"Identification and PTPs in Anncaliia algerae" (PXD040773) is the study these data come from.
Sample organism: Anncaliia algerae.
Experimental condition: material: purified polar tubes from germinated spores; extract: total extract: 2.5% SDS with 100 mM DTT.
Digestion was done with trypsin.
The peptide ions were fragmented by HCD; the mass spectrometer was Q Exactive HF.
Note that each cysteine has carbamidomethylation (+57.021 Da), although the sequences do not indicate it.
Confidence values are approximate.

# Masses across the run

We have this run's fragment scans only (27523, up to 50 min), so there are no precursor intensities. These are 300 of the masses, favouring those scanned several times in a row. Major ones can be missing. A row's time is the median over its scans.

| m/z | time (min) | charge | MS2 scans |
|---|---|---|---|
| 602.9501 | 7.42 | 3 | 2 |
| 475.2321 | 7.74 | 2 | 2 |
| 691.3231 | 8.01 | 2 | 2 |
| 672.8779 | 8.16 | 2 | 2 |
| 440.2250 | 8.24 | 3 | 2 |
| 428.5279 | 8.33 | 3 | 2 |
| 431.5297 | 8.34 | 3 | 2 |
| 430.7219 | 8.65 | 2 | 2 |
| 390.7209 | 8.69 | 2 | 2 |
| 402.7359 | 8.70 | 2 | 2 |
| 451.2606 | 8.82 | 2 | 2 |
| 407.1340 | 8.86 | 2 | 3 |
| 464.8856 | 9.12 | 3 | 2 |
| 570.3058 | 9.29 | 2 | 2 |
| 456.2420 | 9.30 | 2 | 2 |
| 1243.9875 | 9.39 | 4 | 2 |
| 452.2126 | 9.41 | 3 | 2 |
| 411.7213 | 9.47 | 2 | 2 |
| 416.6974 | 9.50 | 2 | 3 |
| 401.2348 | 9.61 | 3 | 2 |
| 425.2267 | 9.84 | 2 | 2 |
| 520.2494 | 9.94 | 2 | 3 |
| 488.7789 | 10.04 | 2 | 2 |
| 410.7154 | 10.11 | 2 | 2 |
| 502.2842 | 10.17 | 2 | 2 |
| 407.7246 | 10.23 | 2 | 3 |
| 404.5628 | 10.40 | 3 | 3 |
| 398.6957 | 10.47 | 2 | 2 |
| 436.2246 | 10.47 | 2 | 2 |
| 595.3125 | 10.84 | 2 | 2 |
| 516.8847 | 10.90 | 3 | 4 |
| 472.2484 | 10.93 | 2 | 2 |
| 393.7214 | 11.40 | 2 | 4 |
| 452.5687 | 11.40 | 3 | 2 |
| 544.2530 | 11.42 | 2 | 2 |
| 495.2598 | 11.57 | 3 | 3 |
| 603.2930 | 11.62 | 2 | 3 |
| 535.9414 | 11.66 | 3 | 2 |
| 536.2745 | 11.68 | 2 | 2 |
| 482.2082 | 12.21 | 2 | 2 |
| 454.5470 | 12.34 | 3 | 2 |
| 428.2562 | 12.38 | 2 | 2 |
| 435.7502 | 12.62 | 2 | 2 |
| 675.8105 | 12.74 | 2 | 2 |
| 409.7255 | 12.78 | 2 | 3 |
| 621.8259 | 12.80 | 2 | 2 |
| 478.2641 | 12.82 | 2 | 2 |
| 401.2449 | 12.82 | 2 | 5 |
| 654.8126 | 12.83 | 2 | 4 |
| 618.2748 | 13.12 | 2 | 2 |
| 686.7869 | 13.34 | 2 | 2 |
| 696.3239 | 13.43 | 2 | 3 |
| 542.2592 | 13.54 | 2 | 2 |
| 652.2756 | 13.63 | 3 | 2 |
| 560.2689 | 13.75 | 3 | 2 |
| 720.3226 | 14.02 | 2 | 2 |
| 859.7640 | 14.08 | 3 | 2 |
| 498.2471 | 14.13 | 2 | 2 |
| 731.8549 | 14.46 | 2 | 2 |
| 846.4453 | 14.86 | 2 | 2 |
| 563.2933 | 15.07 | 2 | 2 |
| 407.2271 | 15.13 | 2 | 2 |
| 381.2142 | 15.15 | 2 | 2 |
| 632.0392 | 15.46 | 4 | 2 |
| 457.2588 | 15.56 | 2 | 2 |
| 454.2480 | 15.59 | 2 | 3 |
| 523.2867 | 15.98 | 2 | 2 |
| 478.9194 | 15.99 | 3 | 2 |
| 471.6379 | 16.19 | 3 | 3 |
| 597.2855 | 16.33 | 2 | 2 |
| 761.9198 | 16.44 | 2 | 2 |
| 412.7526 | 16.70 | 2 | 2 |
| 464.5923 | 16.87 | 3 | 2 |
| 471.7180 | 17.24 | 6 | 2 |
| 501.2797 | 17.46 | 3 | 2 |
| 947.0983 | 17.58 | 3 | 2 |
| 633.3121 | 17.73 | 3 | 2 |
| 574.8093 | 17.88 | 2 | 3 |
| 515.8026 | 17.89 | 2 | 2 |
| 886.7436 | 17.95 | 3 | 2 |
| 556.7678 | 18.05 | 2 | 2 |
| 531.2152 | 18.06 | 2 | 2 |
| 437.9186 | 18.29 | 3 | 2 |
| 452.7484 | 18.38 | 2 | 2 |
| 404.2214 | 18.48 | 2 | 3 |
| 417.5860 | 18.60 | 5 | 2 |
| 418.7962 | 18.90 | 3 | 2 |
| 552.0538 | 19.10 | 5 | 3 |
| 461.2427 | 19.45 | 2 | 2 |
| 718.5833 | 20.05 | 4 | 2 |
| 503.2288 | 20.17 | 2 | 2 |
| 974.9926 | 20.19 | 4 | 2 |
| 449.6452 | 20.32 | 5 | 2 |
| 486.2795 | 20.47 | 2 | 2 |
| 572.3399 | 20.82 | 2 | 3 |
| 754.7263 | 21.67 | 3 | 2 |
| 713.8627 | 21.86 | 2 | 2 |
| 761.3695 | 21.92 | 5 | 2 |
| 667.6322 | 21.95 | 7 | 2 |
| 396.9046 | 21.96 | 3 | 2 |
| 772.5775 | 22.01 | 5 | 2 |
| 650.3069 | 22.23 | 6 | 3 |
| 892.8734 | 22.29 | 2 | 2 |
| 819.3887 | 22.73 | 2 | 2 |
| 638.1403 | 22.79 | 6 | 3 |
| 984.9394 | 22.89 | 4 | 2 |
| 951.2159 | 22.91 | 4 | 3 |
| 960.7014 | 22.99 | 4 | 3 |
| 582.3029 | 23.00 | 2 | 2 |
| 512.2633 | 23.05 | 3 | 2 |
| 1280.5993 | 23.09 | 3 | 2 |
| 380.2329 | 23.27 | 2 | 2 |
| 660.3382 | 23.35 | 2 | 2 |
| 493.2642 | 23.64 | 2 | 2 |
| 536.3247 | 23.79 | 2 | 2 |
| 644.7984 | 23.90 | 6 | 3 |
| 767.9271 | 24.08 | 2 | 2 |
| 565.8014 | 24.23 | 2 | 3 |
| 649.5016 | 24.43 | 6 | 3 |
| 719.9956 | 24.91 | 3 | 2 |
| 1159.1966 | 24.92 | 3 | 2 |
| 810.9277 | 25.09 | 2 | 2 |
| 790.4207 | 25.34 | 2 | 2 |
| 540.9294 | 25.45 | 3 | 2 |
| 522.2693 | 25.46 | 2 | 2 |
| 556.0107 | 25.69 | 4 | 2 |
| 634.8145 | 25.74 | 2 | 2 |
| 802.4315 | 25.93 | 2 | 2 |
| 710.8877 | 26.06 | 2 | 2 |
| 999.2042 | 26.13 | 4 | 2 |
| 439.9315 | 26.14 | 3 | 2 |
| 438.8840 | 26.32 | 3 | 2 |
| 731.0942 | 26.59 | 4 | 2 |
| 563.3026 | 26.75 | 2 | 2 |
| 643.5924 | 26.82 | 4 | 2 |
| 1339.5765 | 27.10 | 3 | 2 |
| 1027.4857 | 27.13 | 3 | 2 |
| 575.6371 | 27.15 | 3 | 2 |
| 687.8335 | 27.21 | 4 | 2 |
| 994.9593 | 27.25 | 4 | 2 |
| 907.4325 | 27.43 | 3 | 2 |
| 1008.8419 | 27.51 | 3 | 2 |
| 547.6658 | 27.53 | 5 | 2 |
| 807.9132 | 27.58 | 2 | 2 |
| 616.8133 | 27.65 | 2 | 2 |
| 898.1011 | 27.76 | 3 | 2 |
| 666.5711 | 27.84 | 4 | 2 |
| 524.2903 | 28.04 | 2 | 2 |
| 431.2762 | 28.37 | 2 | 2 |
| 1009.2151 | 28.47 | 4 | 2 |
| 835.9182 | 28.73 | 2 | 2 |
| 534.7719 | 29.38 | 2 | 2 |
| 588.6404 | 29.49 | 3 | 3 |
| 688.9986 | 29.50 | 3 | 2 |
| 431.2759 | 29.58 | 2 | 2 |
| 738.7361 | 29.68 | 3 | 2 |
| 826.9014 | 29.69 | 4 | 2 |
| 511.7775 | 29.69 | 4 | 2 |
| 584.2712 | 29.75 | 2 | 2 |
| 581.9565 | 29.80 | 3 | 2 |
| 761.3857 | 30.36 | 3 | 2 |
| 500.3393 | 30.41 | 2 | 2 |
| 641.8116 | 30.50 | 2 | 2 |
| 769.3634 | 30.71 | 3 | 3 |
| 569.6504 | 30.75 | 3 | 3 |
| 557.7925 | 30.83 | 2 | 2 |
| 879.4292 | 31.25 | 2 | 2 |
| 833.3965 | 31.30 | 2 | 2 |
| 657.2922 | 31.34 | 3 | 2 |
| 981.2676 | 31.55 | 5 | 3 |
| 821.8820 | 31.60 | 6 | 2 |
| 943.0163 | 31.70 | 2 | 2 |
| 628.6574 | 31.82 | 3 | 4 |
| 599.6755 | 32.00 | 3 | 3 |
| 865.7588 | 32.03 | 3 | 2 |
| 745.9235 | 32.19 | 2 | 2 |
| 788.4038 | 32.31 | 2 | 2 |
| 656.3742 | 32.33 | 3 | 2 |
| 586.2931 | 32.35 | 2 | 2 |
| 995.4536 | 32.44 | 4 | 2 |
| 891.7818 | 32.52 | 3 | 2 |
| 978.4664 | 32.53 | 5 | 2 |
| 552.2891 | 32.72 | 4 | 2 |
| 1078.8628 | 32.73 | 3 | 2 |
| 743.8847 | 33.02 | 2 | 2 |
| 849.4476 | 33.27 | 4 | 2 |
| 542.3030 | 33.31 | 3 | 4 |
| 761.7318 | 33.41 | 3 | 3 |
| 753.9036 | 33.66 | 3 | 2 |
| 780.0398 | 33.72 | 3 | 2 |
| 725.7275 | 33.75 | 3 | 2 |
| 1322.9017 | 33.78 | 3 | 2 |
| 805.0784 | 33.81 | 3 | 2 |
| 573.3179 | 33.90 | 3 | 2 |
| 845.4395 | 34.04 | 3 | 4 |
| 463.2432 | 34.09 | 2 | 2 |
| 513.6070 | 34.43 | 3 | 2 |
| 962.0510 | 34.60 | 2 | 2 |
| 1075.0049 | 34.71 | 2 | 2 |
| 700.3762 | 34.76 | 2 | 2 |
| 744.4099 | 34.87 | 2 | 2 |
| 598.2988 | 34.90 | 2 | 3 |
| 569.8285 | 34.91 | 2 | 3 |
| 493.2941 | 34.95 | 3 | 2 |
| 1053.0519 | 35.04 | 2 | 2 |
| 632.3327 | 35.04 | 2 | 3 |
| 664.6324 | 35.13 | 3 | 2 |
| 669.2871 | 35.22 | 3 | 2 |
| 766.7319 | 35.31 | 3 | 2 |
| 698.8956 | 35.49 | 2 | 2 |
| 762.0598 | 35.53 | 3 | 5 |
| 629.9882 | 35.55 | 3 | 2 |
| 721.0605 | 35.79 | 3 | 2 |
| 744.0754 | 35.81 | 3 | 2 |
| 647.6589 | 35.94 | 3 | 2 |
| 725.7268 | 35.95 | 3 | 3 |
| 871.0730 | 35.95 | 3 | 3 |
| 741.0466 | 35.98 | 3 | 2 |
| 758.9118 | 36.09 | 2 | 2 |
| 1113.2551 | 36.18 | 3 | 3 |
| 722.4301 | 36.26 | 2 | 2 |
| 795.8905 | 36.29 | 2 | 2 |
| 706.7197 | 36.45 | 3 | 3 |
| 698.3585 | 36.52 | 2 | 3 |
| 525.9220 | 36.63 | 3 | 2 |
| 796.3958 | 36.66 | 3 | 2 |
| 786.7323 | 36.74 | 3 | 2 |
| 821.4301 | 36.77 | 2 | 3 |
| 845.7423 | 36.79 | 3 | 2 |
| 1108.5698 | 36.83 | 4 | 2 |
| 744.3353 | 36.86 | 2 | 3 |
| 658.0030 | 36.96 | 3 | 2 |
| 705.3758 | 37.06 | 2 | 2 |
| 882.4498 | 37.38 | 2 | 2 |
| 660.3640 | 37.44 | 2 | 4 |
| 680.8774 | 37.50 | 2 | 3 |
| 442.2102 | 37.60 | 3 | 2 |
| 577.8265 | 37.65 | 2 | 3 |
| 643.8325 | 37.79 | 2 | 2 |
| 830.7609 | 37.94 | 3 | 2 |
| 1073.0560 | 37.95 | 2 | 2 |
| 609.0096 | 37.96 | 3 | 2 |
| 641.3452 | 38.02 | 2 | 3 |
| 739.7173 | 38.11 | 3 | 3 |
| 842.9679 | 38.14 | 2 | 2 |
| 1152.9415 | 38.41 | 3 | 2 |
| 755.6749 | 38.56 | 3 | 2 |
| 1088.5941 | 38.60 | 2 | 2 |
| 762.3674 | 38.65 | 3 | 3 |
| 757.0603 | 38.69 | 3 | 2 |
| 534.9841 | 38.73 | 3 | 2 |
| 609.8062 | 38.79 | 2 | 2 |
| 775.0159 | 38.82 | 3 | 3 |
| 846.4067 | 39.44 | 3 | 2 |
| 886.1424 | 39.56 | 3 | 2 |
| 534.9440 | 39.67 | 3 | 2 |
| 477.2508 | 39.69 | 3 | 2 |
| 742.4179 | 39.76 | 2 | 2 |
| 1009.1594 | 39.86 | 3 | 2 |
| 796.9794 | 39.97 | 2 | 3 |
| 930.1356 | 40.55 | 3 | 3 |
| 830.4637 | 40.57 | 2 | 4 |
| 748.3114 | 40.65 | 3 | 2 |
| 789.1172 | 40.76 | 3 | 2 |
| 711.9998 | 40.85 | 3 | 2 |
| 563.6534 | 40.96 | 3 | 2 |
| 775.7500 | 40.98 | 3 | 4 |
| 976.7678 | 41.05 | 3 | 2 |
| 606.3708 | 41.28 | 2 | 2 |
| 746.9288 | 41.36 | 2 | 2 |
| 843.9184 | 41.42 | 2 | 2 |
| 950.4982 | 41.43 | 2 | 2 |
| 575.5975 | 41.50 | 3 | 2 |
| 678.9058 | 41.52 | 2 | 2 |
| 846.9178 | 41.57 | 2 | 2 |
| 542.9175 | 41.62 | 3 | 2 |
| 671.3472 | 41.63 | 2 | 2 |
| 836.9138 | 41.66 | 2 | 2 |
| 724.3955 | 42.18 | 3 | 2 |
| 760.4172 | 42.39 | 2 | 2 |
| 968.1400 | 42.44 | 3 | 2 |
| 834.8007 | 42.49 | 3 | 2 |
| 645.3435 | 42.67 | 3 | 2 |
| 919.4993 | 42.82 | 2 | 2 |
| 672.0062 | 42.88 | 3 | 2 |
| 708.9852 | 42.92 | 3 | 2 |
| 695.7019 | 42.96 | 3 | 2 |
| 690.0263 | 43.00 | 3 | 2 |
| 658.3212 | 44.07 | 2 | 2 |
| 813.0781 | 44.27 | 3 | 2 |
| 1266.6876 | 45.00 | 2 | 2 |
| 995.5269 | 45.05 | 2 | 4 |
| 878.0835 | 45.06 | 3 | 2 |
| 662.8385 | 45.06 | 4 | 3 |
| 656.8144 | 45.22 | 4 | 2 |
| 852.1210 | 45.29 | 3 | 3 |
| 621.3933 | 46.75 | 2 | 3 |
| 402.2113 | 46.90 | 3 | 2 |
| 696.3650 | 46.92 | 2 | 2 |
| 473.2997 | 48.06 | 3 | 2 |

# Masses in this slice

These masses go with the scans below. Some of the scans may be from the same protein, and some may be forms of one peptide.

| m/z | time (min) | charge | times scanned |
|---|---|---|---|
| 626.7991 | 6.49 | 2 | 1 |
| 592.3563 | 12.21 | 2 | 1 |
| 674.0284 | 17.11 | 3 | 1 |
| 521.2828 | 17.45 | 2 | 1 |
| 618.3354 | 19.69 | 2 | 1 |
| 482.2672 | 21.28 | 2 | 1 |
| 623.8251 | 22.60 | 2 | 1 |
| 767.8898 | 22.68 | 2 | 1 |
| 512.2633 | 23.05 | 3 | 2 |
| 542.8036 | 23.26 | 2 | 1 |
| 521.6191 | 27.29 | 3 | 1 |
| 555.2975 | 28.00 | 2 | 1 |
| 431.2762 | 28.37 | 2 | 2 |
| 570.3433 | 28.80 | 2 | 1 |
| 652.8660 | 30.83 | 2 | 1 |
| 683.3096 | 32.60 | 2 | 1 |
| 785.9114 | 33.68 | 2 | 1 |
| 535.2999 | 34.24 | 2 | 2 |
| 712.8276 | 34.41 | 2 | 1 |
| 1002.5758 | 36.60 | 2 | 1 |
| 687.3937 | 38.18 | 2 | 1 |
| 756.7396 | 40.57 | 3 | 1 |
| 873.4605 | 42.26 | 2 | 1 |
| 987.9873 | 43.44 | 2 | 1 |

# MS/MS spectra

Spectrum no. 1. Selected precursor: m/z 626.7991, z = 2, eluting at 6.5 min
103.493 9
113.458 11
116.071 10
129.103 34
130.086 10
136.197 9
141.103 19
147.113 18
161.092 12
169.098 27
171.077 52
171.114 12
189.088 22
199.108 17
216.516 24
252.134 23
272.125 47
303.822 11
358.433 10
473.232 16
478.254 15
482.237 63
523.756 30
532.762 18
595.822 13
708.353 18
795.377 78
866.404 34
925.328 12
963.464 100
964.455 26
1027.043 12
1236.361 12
Fragment matches: 147.113 [y1 +K], 478.254 [y4 +TTE], 708.353 [y6 +TE], 795.377 [y7 +S], 866.404 [y8 +A], 963.464 [y9 +P], 482.237 [y9 2+], 532.762 [y10 2+ +T], 189.088 [b2 +TS], 129.103 [y1-H2O], 130.086 [y1-NH3], 473.232 [y9-H2O 2+], 523.756 [y10-H2O 2+], 171.077 [b2-H2O], 272.125 [b3-H2O], 161.092 [a2], 141.103 [internal PA-CO], 169.098 [internal PA], 171.114 [internal TP-CO], 199.108 [internal TP]
Best candidate: TSTPASTETTEK [near certain, 99%]
Protein: Uncharacterized protein (H312_00434, A0A059F4Y8)

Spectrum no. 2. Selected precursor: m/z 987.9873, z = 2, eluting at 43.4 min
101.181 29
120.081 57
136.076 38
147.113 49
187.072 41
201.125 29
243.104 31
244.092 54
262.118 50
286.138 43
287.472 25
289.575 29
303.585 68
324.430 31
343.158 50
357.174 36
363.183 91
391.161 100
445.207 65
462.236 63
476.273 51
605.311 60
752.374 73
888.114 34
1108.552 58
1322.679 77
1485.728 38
Fragment matches: 147.113 [y1 +K], 363.183 [y3 +SE], 476.273 [y4 +I], 605.311 [y5 +E], 752.374 [y6 +F], 1108.552 [y9 +DQI], 1322.679 [y11 +TL], 1485.728 [y12 +Y], 262.118 [b3 +FGG], 391.161 [b4 +E], 187.072 [internal GE], 244.092 [internal DQ], 286.138 [internal GEV], 343.158 [internal GGEV], 357.174 [internal LDQ], 120.081 [imm. F], 136.076 [imm. Y]
Best candidate: FGGEVYTLDQIFEISEK [near certain, 99%]
Protein: Large ribosomal subunit protein uL15/eL18 domain-containing protein (H312_03541, A0A059EWK5)

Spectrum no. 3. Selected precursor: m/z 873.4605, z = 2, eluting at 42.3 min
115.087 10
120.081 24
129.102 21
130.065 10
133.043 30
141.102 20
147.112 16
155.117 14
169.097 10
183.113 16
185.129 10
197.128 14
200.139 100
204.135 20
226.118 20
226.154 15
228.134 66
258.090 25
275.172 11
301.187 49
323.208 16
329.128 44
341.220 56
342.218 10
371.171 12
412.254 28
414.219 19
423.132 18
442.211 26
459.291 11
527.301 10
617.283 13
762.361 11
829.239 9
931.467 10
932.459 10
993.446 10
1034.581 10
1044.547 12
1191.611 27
Fragment matches: 147.112 [y1 +K], 275.172 [y3 +GA], 459.291 [y5 +AI], 931.467 [y9], 1044.547 [y10 +L], 1191.611 [y11 +F], 169.097 [b2 +AP], 329.128 [b3 +C], 442.211 [b4 +I], 129.102 [y1-H2O], 200.139 [y2-H2O], 141.102 [a2], 414.219 [a4], 371.171 [internal PCI], 120.081 [imm. F], 133.043 [imm. C(cam)]
Best candidate: APCIIFLDEIDAIGAK [near certain, 99%]
Protein: AAA+ ATPase domain-containing protein (H312_01822, A0A059F184)

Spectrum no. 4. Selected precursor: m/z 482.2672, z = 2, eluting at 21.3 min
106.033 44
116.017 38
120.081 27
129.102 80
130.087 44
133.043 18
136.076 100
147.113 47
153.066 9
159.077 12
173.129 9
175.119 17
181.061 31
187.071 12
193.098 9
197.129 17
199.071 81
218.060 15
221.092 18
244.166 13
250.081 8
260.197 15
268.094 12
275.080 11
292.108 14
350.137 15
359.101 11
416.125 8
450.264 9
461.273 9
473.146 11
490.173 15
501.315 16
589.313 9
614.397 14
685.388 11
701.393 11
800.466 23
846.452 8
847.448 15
Fragment matches: 175.119 [y1 +R], 501.315 [y4 +VNI], 614.397 [y5 +I], 800.466 [y7 +GE], 221.092 [b2 +YG], 350.137 [b3 +E], 193.098 [a2], 136.076 [imm. Y]
Best candidate: YGEIVNIR [near certain, 98%]
Protein: Vacuolar proton pump subunit B (H312_03044, A0A059EY05)

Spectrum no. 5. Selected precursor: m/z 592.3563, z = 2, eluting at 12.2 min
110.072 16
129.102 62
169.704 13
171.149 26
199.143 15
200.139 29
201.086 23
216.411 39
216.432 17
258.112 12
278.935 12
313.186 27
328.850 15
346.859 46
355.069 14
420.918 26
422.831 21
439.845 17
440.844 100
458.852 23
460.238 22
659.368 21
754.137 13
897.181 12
Fragment matches: 460.238 [y4], 659.368 [y6 +AK], 199.143 [b2 +VV], 313.186 [b3 +N], 129.102 [y1-H2O], 171.149 [a2]
Best candidate: VVNIVAKPSEK [very likely, 90%]
Protein: Uncharacterized protein (H312_01417, A0A059F1T3)

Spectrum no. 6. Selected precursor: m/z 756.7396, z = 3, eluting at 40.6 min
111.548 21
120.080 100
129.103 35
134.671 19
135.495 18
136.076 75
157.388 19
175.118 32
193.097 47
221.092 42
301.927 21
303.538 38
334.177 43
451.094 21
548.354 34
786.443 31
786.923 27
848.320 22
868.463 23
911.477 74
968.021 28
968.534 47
Fragment matches: 175.118 [y1 +R], 548.354 [y4 +LFL], 911.477 [y15 2+], 968.021 [y16 2+ +L], 221.092 [b2 +GY], 334.177 [b3 +L], 193.097 [a2], 120.080 [imm. F], 136.076 [imm. Y]
Best candidate: GYLLSYGEVIERPQDLFLR [very likely, 90%]
Protein: Ribonucleoside-diphosphate reductase (H312_00413, A0A059F5B9)

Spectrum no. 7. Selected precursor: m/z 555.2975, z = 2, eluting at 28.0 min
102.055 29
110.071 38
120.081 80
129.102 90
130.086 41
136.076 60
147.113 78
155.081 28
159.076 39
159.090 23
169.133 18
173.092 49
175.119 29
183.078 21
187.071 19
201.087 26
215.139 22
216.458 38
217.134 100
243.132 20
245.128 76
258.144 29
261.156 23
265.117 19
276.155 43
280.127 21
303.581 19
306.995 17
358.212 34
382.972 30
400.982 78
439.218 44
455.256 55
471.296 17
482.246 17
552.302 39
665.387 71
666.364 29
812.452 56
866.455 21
Fragment matches: 147.113 [y1 +K], 276.155 [y2 +E], 439.218 [y3 +Y], 552.302 [y4 +I], 665.387 [y5 +I], 812.452 [y6 +F], 455.256 [y7 2+ +P], 201.087 [b2 +EA], 129.102 [y1-H2O], 130.086 [y1-NH3], 258.144 [y2-H2O], 183.078 [b2-H2O], 280.127 [b3-H2O], 102.055 [a1], 173.092 [a2], 217.134 [internal PF-CO], 245.128 [internal PF], 358.212 [internal PFI], 471.296 [internal PFII], 120.081 [imm. F], 136.076 [imm. Y]
Best candidate: EAPFIIYEK [near certain, 99%]
Protein: Sec1 family protein (H312_02352, A0A059EZG7)

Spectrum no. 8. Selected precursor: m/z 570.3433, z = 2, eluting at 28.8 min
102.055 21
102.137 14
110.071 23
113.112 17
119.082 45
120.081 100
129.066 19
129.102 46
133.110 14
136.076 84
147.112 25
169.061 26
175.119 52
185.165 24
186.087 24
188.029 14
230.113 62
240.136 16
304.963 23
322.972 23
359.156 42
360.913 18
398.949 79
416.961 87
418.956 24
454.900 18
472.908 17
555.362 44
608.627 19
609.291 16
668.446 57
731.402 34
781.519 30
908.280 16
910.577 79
Fragment matches: 175.119 [y1 +R], 555.362 [y5], 668.446 [y6 +L], 910.577 [y8 +EI], 230.113 [b2 +TQ], 359.156 [b3 +E], 102.055 [imm. E]
Best candidate: TQEILGPLIR [near certain, 99%]
Protein: Sec1 family protein (H312_02352, A0A059EZG7)

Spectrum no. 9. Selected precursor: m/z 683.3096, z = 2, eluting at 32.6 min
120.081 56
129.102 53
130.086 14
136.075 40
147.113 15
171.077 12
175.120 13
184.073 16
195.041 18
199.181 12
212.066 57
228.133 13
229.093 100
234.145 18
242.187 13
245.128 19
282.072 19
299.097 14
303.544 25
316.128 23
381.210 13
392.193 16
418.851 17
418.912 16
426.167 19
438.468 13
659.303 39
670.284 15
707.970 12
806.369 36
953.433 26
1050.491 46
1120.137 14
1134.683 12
Fragment matches: 147.113 [y1 +K], 234.145 [y2 +S], 381.210 [y3 +F], 659.303 [y5 +YD], 806.369 [y6 +F], 953.433 [y7 +F], 1050.491 [y8 +P], 229.093 [b2 +NN], 316.128 [b3 +S], 129.102 [y1-H2O], 130.086 [y1-NH3], 212.066 [b2-NH3], 299.097 [b3-NH3], 245.128 [internal PF], 426.167 [internal FYD], 670.284 [internal PFFYD], 120.081 [imm. F], 136.075 [imm. Y]
Best candidate: NNSPFFYDFSK [near certain, 99%]
Protein: Ribonucleoside-diphosphate reductase (H312_00413, A0A059F5B9)

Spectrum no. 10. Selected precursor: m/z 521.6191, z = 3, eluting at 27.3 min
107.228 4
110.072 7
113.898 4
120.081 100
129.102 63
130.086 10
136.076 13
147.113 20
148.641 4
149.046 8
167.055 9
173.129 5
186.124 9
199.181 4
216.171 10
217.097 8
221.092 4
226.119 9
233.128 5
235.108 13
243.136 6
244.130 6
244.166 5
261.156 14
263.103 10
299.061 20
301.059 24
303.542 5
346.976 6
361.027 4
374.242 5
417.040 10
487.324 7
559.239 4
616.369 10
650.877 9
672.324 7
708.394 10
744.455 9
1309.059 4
Fragment matches: 147.113 [y1 +K], 261.156 [y2 +N], 374.242 [y3 +L], 487.324 [y4 +L], 244.166 [y4 2+], 616.369 [y5 +E], 744.455 [y6 +K], 650.877 [y11 2+], 708.394 [y12 2+ +D], 263.103 [b2 +FD], 129.102 [y1-H2O], 130.086 [y1-NH3], 244.130 [y2-NH3], 235.108 [a2], 186.124 [internal GK], 243.136 [internal EI], 120.081 [imm. F]
Best candidate: FDGKEEIKELLNK [near certain, 99%]
Protein: Uncharacterized protein (H312_00434, A0A059F4Y8)

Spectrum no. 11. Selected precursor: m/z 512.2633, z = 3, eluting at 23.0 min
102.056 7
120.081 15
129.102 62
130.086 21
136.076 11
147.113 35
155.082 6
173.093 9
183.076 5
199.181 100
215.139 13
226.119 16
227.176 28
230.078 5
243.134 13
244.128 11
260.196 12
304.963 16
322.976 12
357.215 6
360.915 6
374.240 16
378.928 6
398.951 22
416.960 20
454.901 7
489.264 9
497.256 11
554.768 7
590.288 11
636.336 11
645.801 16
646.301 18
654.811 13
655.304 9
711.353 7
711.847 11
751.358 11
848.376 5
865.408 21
Fragment matches: 147.113 [y1 +K], 260.196 [y2 +L], 374.240 [y3 +N], 489.264 [y4 +D], 636.336 [y5 +F], 751.358 [y6 +D], 865.408 [y7 +N], 497.256 [y8 2+ +K], 554.768 [y9 2+ +D], 590.288 [y10 2+ +A], 654.811 [y11 2+ +E], 711.353 [y12 2+ +L], 227.176 [b2 +LL], 129.102 [y1-H2O], 130.086 [y1-NH3], 357.215 [y3-NH3], 848.376 [y7-NH3], 645.801 [y11-H2O 2+], 646.301 [y11-NH3 2+], 199.181 [a2], 215.139 [internal LE-CO], 230.078 [internal ND], 243.134 [internal LE], 244.128 [internal DK], 102.056 [imm. E], 120.081 [imm. F]
Best candidate: LLEADKNDFDNLK [near certain, 99%]
Protein: Uncharacterized protein (H312_00434, A0A059F4Y8)

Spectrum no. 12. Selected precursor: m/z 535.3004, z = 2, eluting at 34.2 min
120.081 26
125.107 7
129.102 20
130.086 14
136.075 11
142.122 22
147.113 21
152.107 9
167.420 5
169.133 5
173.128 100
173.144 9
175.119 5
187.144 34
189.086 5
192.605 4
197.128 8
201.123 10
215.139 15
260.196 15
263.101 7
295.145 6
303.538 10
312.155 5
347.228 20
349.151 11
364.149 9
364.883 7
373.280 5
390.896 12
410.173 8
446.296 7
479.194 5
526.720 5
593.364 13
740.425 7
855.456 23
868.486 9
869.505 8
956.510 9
Fragment matches: 147.113 [y1 +K], 260.196 [y2 +L], 347.228 [y3 +S], 446.296 [y4 +V], 593.364 [y5 +F], 740.425 [y6 +F], 855.456 [y7 +D], 956.510 [y8 +T], 215.139 [b2 +LT], 129.102 [y1-H2O], 130.086 [y1-NH3], 197.128 [b2-H2O], 312.155 [b3-H2O], 187.144 [a2], 173.128 [internal SL-CO], 201.123 [internal SL], 263.101 [internal DF], 295.145 [internal FF], 364.149 [internal TDF], 410.173 [internal DFF], 120.081 [imm. F]
Best candidate: LTDFFVSLK [near certain, 99%]
Protein: Uncharacterized protein (H312_00664, A0A059F3X3)

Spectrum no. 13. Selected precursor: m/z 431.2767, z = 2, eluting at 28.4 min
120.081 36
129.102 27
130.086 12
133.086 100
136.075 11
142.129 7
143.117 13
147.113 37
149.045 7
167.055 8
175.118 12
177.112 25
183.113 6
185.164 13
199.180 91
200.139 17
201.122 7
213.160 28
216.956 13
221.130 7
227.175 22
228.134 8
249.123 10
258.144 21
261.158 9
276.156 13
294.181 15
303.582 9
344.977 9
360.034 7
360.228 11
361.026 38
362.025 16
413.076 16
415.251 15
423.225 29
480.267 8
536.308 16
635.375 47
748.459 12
Fragment matches: 147.113 [y1 +K], 276.156 [y2 +E], 423.225 [y3 +F], 536.308 [y4 +L], 635.375 [y5 +V], 748.459 [y6 +I], 227.175 [b2 +II], 129.102 [y1-H2O], 130.086 [y1-NH3], 258.144 [y2-H2O], 199.180 [a2], 185.164 [internal IV-CO], 213.160 [internal IV], 261.158 [internal LF], 360.228 [internal VLF], 120.081 [imm. F]
Best candidate: IIVLFEK [near certain, 99%]
Protein: Uncharacterized protein (H312_00434, A0A059F4Y8)

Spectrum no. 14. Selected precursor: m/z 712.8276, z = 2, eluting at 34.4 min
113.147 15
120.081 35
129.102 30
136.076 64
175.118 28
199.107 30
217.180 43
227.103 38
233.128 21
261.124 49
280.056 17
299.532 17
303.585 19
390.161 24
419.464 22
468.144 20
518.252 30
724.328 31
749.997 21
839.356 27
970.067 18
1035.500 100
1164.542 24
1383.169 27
Fragment matches: 175.118 [y1 +R], 724.328 [y5], 839.356 [y6 +D], 1035.500 [y8 +PV], 518.252 [y8 2+], 1164.542 [y9 +E], 261.124 [b2 +YP], 390.161 [b3 +E], 233.128 [a2], 199.107 [internal PE-CO], 227.103 [internal PE], 120.081 [imm. F], 136.076 [imm. Y]
Best candidate: YPEPVDEWFSR [near certain, 99%]
Protein: Glycoside hydrolase family 19 catalytic domain-containing protein (H312_01834, A0A059F0N9)

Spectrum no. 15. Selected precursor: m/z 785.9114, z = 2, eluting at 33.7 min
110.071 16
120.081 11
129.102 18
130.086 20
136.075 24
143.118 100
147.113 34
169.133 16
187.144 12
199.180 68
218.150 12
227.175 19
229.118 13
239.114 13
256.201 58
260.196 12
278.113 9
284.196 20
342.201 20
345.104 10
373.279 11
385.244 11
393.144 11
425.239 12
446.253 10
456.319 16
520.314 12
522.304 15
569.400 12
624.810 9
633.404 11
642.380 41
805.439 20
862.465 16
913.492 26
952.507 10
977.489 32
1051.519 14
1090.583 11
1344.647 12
Fragment matches: 147.113 [y1 +K], 218.150 [y2 +A], 446.253 [y4 +VE], 642.380 [y6 +PV], 805.439 [y7 +Y], 952.507 [y8 +F], 1344.647 [y11 +DYN], 227.175 [b2 +II], 342.201 [b3 +D], 129.102 [y1-H2O], 130.086 [y1-NH3], 199.180 [a2], 425.239 [internal PVVE], 120.081 [imm. F], 136.075 [imm. Y]
Best candidate: IIDYNFYPVVEAK [near certain, 99%]
Protein: Ribonucleoside-diphosphate reductase (H312_00413, A0A059F5B9)

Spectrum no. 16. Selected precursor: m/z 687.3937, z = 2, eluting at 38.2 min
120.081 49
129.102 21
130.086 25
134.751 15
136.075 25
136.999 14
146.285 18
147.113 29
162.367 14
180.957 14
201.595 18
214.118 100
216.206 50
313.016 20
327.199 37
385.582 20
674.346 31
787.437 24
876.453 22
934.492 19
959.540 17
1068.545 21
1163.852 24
Fragment matches: 147.113 [y1 +K], 674.346 [y7], 787.437 [y8 +L], 934.492 [y9 +F], 214.118 [b2 +VN], 327.199 [b3 +I], 129.102 [y1-H2O], 130.086 [y1-NH3], 120.081 [imm. F]
Best candidate: VNILFLGIDNAGK [near certain, 99%]
Protein: Small COPII coat GTPase SAR1 (H312_01388, A0A059F1M0)

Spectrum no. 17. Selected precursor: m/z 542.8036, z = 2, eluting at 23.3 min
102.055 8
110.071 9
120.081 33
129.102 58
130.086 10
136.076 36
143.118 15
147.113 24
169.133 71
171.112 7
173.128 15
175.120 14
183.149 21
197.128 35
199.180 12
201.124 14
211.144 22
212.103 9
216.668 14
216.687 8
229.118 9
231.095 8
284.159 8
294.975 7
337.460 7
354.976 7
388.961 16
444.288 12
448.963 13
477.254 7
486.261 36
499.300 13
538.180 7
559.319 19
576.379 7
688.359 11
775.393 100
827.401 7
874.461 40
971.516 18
Fragment matches: 175.120 [y1 +R], 444.288 [y4 +VLG], 559.319 [y5 +D], 688.359 [y6 +E], 775.393 [y7 +S], 874.461 [y8 +V], 971.516 [y9 +P], 486.261 [y9 2+], 211.144 [b2 +IP], 477.254 [y9-H2O 2+], 183.149 [a2], 284.159 [internal PVS], 102.055 [imm. E]
Best candidate: IPVSEDVLGR [near certain, 99%]
Protein: Vacuolar proton pump subunit B (H312_03044, A0A059EY05)

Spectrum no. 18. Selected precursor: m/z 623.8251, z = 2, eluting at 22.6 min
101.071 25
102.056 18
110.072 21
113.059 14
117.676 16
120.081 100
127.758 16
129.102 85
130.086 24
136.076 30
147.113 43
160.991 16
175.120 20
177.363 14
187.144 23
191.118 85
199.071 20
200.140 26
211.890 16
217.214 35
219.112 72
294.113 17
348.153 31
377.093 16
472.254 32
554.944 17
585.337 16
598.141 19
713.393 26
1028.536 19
Fragment matches: 175.120 [y1 +R], 472.254 [y4 +PEA], 585.337 [y5 +I], 713.393 [y6 +Q], 1028.536 [y9 +SEV], 219.112 [b2 +FA], 191.118 [a2], 101.071 [imm. Q], 102.056 [imm. E], 120.081 [imm. F]
Best candidate: FASEVQIPEAR [near certain, 99%]
Protein: Uncharacterized protein (H312_03446, A0A059EW86)

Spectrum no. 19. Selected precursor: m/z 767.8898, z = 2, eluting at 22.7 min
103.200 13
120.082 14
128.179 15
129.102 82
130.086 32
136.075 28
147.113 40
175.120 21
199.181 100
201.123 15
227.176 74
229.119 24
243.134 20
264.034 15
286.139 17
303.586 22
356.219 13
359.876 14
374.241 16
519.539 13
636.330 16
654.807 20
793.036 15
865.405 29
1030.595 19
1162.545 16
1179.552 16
Same neutral mass as scan 11, in a different charge state and at about the same time. The peaks in common include that scan's b2, y1, y3, y5, y7 and y11 2+.
Fragment matches: 147.113 [y1 +K], 374.241 [y3 +NL], 636.330 [y5 +FD], 865.405 [y7 +ND], 1179.552 [y10 +ADK], 654.807 [y11 2+ +E], 227.176 [b2 +LL], 356.219 [b3 +E], 129.102 [y1-H2O], 130.086 [y1-NH3], 1162.545 [y10-NH3], 199.181 [a2], 243.134 [internal LE], 120.082 [imm. F]
Best candidate: LLEADKNDFDNLK [near certain, 99%]
Protein: Uncharacterized protein (H312_00434, A0A059F4Y8)

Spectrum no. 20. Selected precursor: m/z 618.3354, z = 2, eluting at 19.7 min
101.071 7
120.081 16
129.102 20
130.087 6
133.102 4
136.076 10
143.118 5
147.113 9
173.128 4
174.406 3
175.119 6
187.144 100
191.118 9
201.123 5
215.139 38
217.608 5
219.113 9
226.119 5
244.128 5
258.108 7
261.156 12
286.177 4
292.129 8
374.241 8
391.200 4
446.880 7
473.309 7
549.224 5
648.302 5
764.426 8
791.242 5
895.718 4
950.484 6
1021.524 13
Fragment matches: 147.113 [y1 +K], 261.156 [y2 +N], 374.241 [y3 +I], 473.309 [y4 +V], 764.426 [y6 +YQ], 950.484 [y8 +GE], 1021.524 [y9 +A], 215.139 [b2 +TL], 286.177 [b3 +A], 129.102 [y1-H2O], 130.087 [y1-NH3], 244.128 [y2-NH3], 187.144 [a2], 258.108 [internal AGE], 292.129 [internal YQ], 391.200 [internal YQV], 101.071 [imm. Q], 136.076 [imm. Y]
Best candidate: TLAGEYQVINK [near certain, 99%]
Protein: Ribonucleoside-diphosphate reductase (H312_00413, A0A059F5B9)

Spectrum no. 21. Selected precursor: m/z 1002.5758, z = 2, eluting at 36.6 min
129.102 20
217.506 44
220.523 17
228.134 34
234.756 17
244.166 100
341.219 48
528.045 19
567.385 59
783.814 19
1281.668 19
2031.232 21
Fragment matches: 244.166 [y2 +PK], 567.385 [y5 +PII], 228.134 [b2 +NL], 341.219 [b3 +L], 129.102 [y1-H2O]
Best candidate: NLLIQNEGSIQNIPIIPK [toss-up, 60%]
Protein: Ribonucleoside-diphosphate reductase (H312_00413, A0A059F5B9), if the peptide is right

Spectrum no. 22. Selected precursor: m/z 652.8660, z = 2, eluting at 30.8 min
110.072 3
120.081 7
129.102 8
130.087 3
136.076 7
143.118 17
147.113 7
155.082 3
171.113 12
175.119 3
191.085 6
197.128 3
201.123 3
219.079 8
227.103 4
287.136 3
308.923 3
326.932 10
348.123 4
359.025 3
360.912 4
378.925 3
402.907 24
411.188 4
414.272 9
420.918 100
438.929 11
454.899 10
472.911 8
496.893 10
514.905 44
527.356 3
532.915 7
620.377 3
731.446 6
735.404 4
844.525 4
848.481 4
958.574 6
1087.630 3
Fragment matches: 147.113 [y1 +K], 620.377 [y5], 735.404 [y6 +D], 848.481 [y7 +L], 171.113 [b2 +AV], 129.102 [y1-H2O], 130.087 [y1-NH3], 143.118 [a2], 120.081 [imm. F]
Best candidate: AVANTLDVNFLK [very likely, 90%]
Protein: AAA+ ATPase domain-containing protein (H312_01822, A0A059F184)

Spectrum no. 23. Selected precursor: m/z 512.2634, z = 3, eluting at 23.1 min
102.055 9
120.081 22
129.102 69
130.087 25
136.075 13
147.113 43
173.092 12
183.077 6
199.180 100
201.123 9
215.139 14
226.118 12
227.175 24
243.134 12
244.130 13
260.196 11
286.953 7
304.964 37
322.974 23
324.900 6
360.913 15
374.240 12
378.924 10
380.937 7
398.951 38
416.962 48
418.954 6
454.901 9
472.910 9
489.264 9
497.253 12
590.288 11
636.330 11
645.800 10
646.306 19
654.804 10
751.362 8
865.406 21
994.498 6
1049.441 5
The same precursor as scan 11 and at about the same time. The peaks in common include that scan's y3, y4, y5, y6, y7, y8 2+, y10 2+ and y11 2+.
Fragment matches: 147.113 [y1 +K], 260.196 [y2 +L], 374.240 [y3 +N], 489.264 [y4 +D], 636.330 [y5 +F], 751.362 [y6 +D], 865.406 [y7 +N], 497.253 [y8 2+ +K], 590.288 [y10 2+ +AD], 654.804 [y11 2+ +E], 227.175 [b2 +LL], 129.102 [y1-H2O], 130.087 [y1-NH3], 645.800 [y11-H2O 2+], 199.180 [a2], 215.139 [internal LE-CO], 243.134 [internal LE], 244.130 [internal DK], 102.055 [imm. E], 120.081 [imm. F]
Best candidate: LLEADKNDFDNLK [near certain, 99%]
Protein: Uncharacterized protein (H312_00434, A0A059F4Y8)

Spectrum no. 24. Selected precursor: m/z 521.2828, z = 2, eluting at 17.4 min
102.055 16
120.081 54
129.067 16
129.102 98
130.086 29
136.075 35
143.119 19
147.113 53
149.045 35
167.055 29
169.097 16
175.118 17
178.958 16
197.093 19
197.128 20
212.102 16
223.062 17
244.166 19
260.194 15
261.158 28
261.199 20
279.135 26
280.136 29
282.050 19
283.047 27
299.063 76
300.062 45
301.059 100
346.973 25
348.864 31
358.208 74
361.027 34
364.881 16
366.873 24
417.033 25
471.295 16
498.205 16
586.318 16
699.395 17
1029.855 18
Fragment matches: 147.113 [y1 +K], 261.158 [y2 +N], 358.208 [y3 +P], 471.295 [y4 +L], 586.318 [y5 +D], 699.395 [y6 +I], 129.102 [y1-H2O], 130.086 [y1-NH3], 197.093 [b2-NH3], 102.055 [imm. E]
Best candidate: VNEIDLPNK [near certain, 99%]
Protein: Uncharacterized protein (H312_00926, A0A059F3E7)

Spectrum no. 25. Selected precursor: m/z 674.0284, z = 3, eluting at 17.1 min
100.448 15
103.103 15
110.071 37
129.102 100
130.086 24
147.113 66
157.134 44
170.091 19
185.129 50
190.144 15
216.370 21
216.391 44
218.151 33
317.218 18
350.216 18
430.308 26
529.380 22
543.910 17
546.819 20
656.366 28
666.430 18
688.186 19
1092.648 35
Fragment matches: 147.113 [y1 +K], 218.151 [y2 +A], 317.218 [y3 +V], 430.308 [y4 +I], 529.380 [y5 +V], 666.430 [y6 +H], 1092.648 [y10], 546.819 [y10 2+], 185.129 [b2 +IA], 129.102 [y1-H2O], 130.086 [y1-NH3], 157.134 [a2], 110.071 [imm. H]
Best candidate: IAEENEKNPESIHVIVAK [very likely, 90%]
Protein: Large ribosomal subunit protein uL15/eL18 domain-containing protein (H312_03541, A0A059EWK5)

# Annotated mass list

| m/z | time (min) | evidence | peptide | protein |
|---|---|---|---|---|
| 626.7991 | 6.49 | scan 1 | TSTPASTETTEK | Uncharacterized protein (A0A059F4Y8) |
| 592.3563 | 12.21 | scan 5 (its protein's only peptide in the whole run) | VVNIVAKPSEK | Uncharacterized protein (A0A059F1T3) (rests on one peptide) |
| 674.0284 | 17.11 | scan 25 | IAEENEKNPESIHVIVAK | Large ribosomal subunit protein uL15/eL18 domain-containing protein (A0A059EWK5) |
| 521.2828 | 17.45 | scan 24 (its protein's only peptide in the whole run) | VNEIDLPNK | Uncharacterized protein (A0A059F3E7) (rests on one peptide) |
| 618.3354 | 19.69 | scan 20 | TLAGEYQVINK | Ribonucleoside-diphosphate reductase (A0A059F5B9) |
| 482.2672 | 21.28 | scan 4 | YGEIVNIR | Vacuolar proton pump subunit B (A0A059EY05) |
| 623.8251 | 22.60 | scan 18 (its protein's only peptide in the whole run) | FASEVQIPEAR | Uncharacterized protein (A0A059EW86) (rests on one peptide) |
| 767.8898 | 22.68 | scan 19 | LLEADKNDFDNLK | Uncharacterized protein (A0A059F4Y8) |
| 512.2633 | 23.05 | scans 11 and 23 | LLEADKNDFDNLK | Uncharacterized protein (A0A059F4Y8) |
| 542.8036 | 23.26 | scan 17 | IPVSEDVLGR | Vacuolar proton pump subunit B (A0A059EY05) |
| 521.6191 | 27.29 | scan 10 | FDGKEEIKELLNK | Uncharacterized protein (A0A059F4Y8) |
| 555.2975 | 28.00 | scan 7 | EAPFIIYEK | Sec1 family protein (A0A059EZG7) |
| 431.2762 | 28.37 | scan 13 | IIVLFEK | Uncharacterized protein (A0A059F4Y8) |
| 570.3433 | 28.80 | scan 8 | TQEILGPLIR | Sec1 family protein (A0A059EZG7) |
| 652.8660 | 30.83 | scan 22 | AVANTLDVNFLK | AAA+ ATPase domain-containing protein (A0A059F184) |
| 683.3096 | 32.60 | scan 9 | NNSPFFYDFSK | Ribonucleoside-diphosphate reductase (A0A059F5B9) |
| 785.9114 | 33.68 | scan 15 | IIDYNFYPVVEAK | Ribonucleoside-diphosphate reductase (A0A059F5B9) |
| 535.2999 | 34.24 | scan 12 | LTDFFVSLK | Uncharacterized protein (A0A059F3X3) |
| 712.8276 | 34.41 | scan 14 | YPEPVDEWFSR | Glycoside hydrolase family 19 catalytic domain-containing protein (A0A059F0N9) |
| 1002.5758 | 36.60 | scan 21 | NLLIQNEGSIQNIPIIPK (uncertain) | Ribonucleoside-diphosphate reductase (A0A059F5B9), if the peptide is right |
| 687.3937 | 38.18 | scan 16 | VNILFLGIDNAGK | Small COPII coat GTPase SAR1 (A0A059F1M0) |
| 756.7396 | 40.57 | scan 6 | GYLLSYGEVIERPQDLFLR | Ribonucleoside-diphosphate reductase (A0A059F5B9) |
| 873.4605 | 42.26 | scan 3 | APCIIFLDEIDAIGAK | AAA+ ATPase domain-containing protein (A0A059F184) |
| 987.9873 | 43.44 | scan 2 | FGGEVYTLDQIFEISEK | Large ribosomal subunit protein uL15/eL18 domain-containing protein (A0A059EWK5) |

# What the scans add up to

- Scans 1, 10, 11, 13, 19 and 23: 4 peptides of Uncharacterized protein (H312_00434, A0A059F4Y8). These scans cover residues 39-50, 80-105 and 225-231 of its 344 residues.
- Scans 2 and 25: 2 peptides of Large ribosomal subunit protein uL15/eL18 domain-containing protein (H312_03541, A0A059EWK5). These scans cover residues 65-82 and 113-129 of its 176 residues.
- Scans 3 and 22: 2 peptides of AAA+ ATPase domain-containing protein (H312_01822, A0A059F184). These scans cover residues 190-201 and 230-245 of its 393 residues.
- Scans 4 and 17: 2 peptides of Vacuolar proton pump subunit B (H312_03044, A0A059EY05). These scans cover residues 37-44 and 90-99 of its 482 residues.
- Scans 6, 9, 15 and 20: 4 peptides of Ribonucleoside-diphosphate reductase (H312_00413, A0A059F5B9). These scans cover residues 146-164, 467-477, 492-504 and 641-651 of its 791 residues. Scan 21 may belong here too.
- Scans 7 and 8: 2 peptides of Sec1 family protein (H312_02352, A0A059EZG7). These scans cover residues 31-40 and 170-178 of its 517 residues.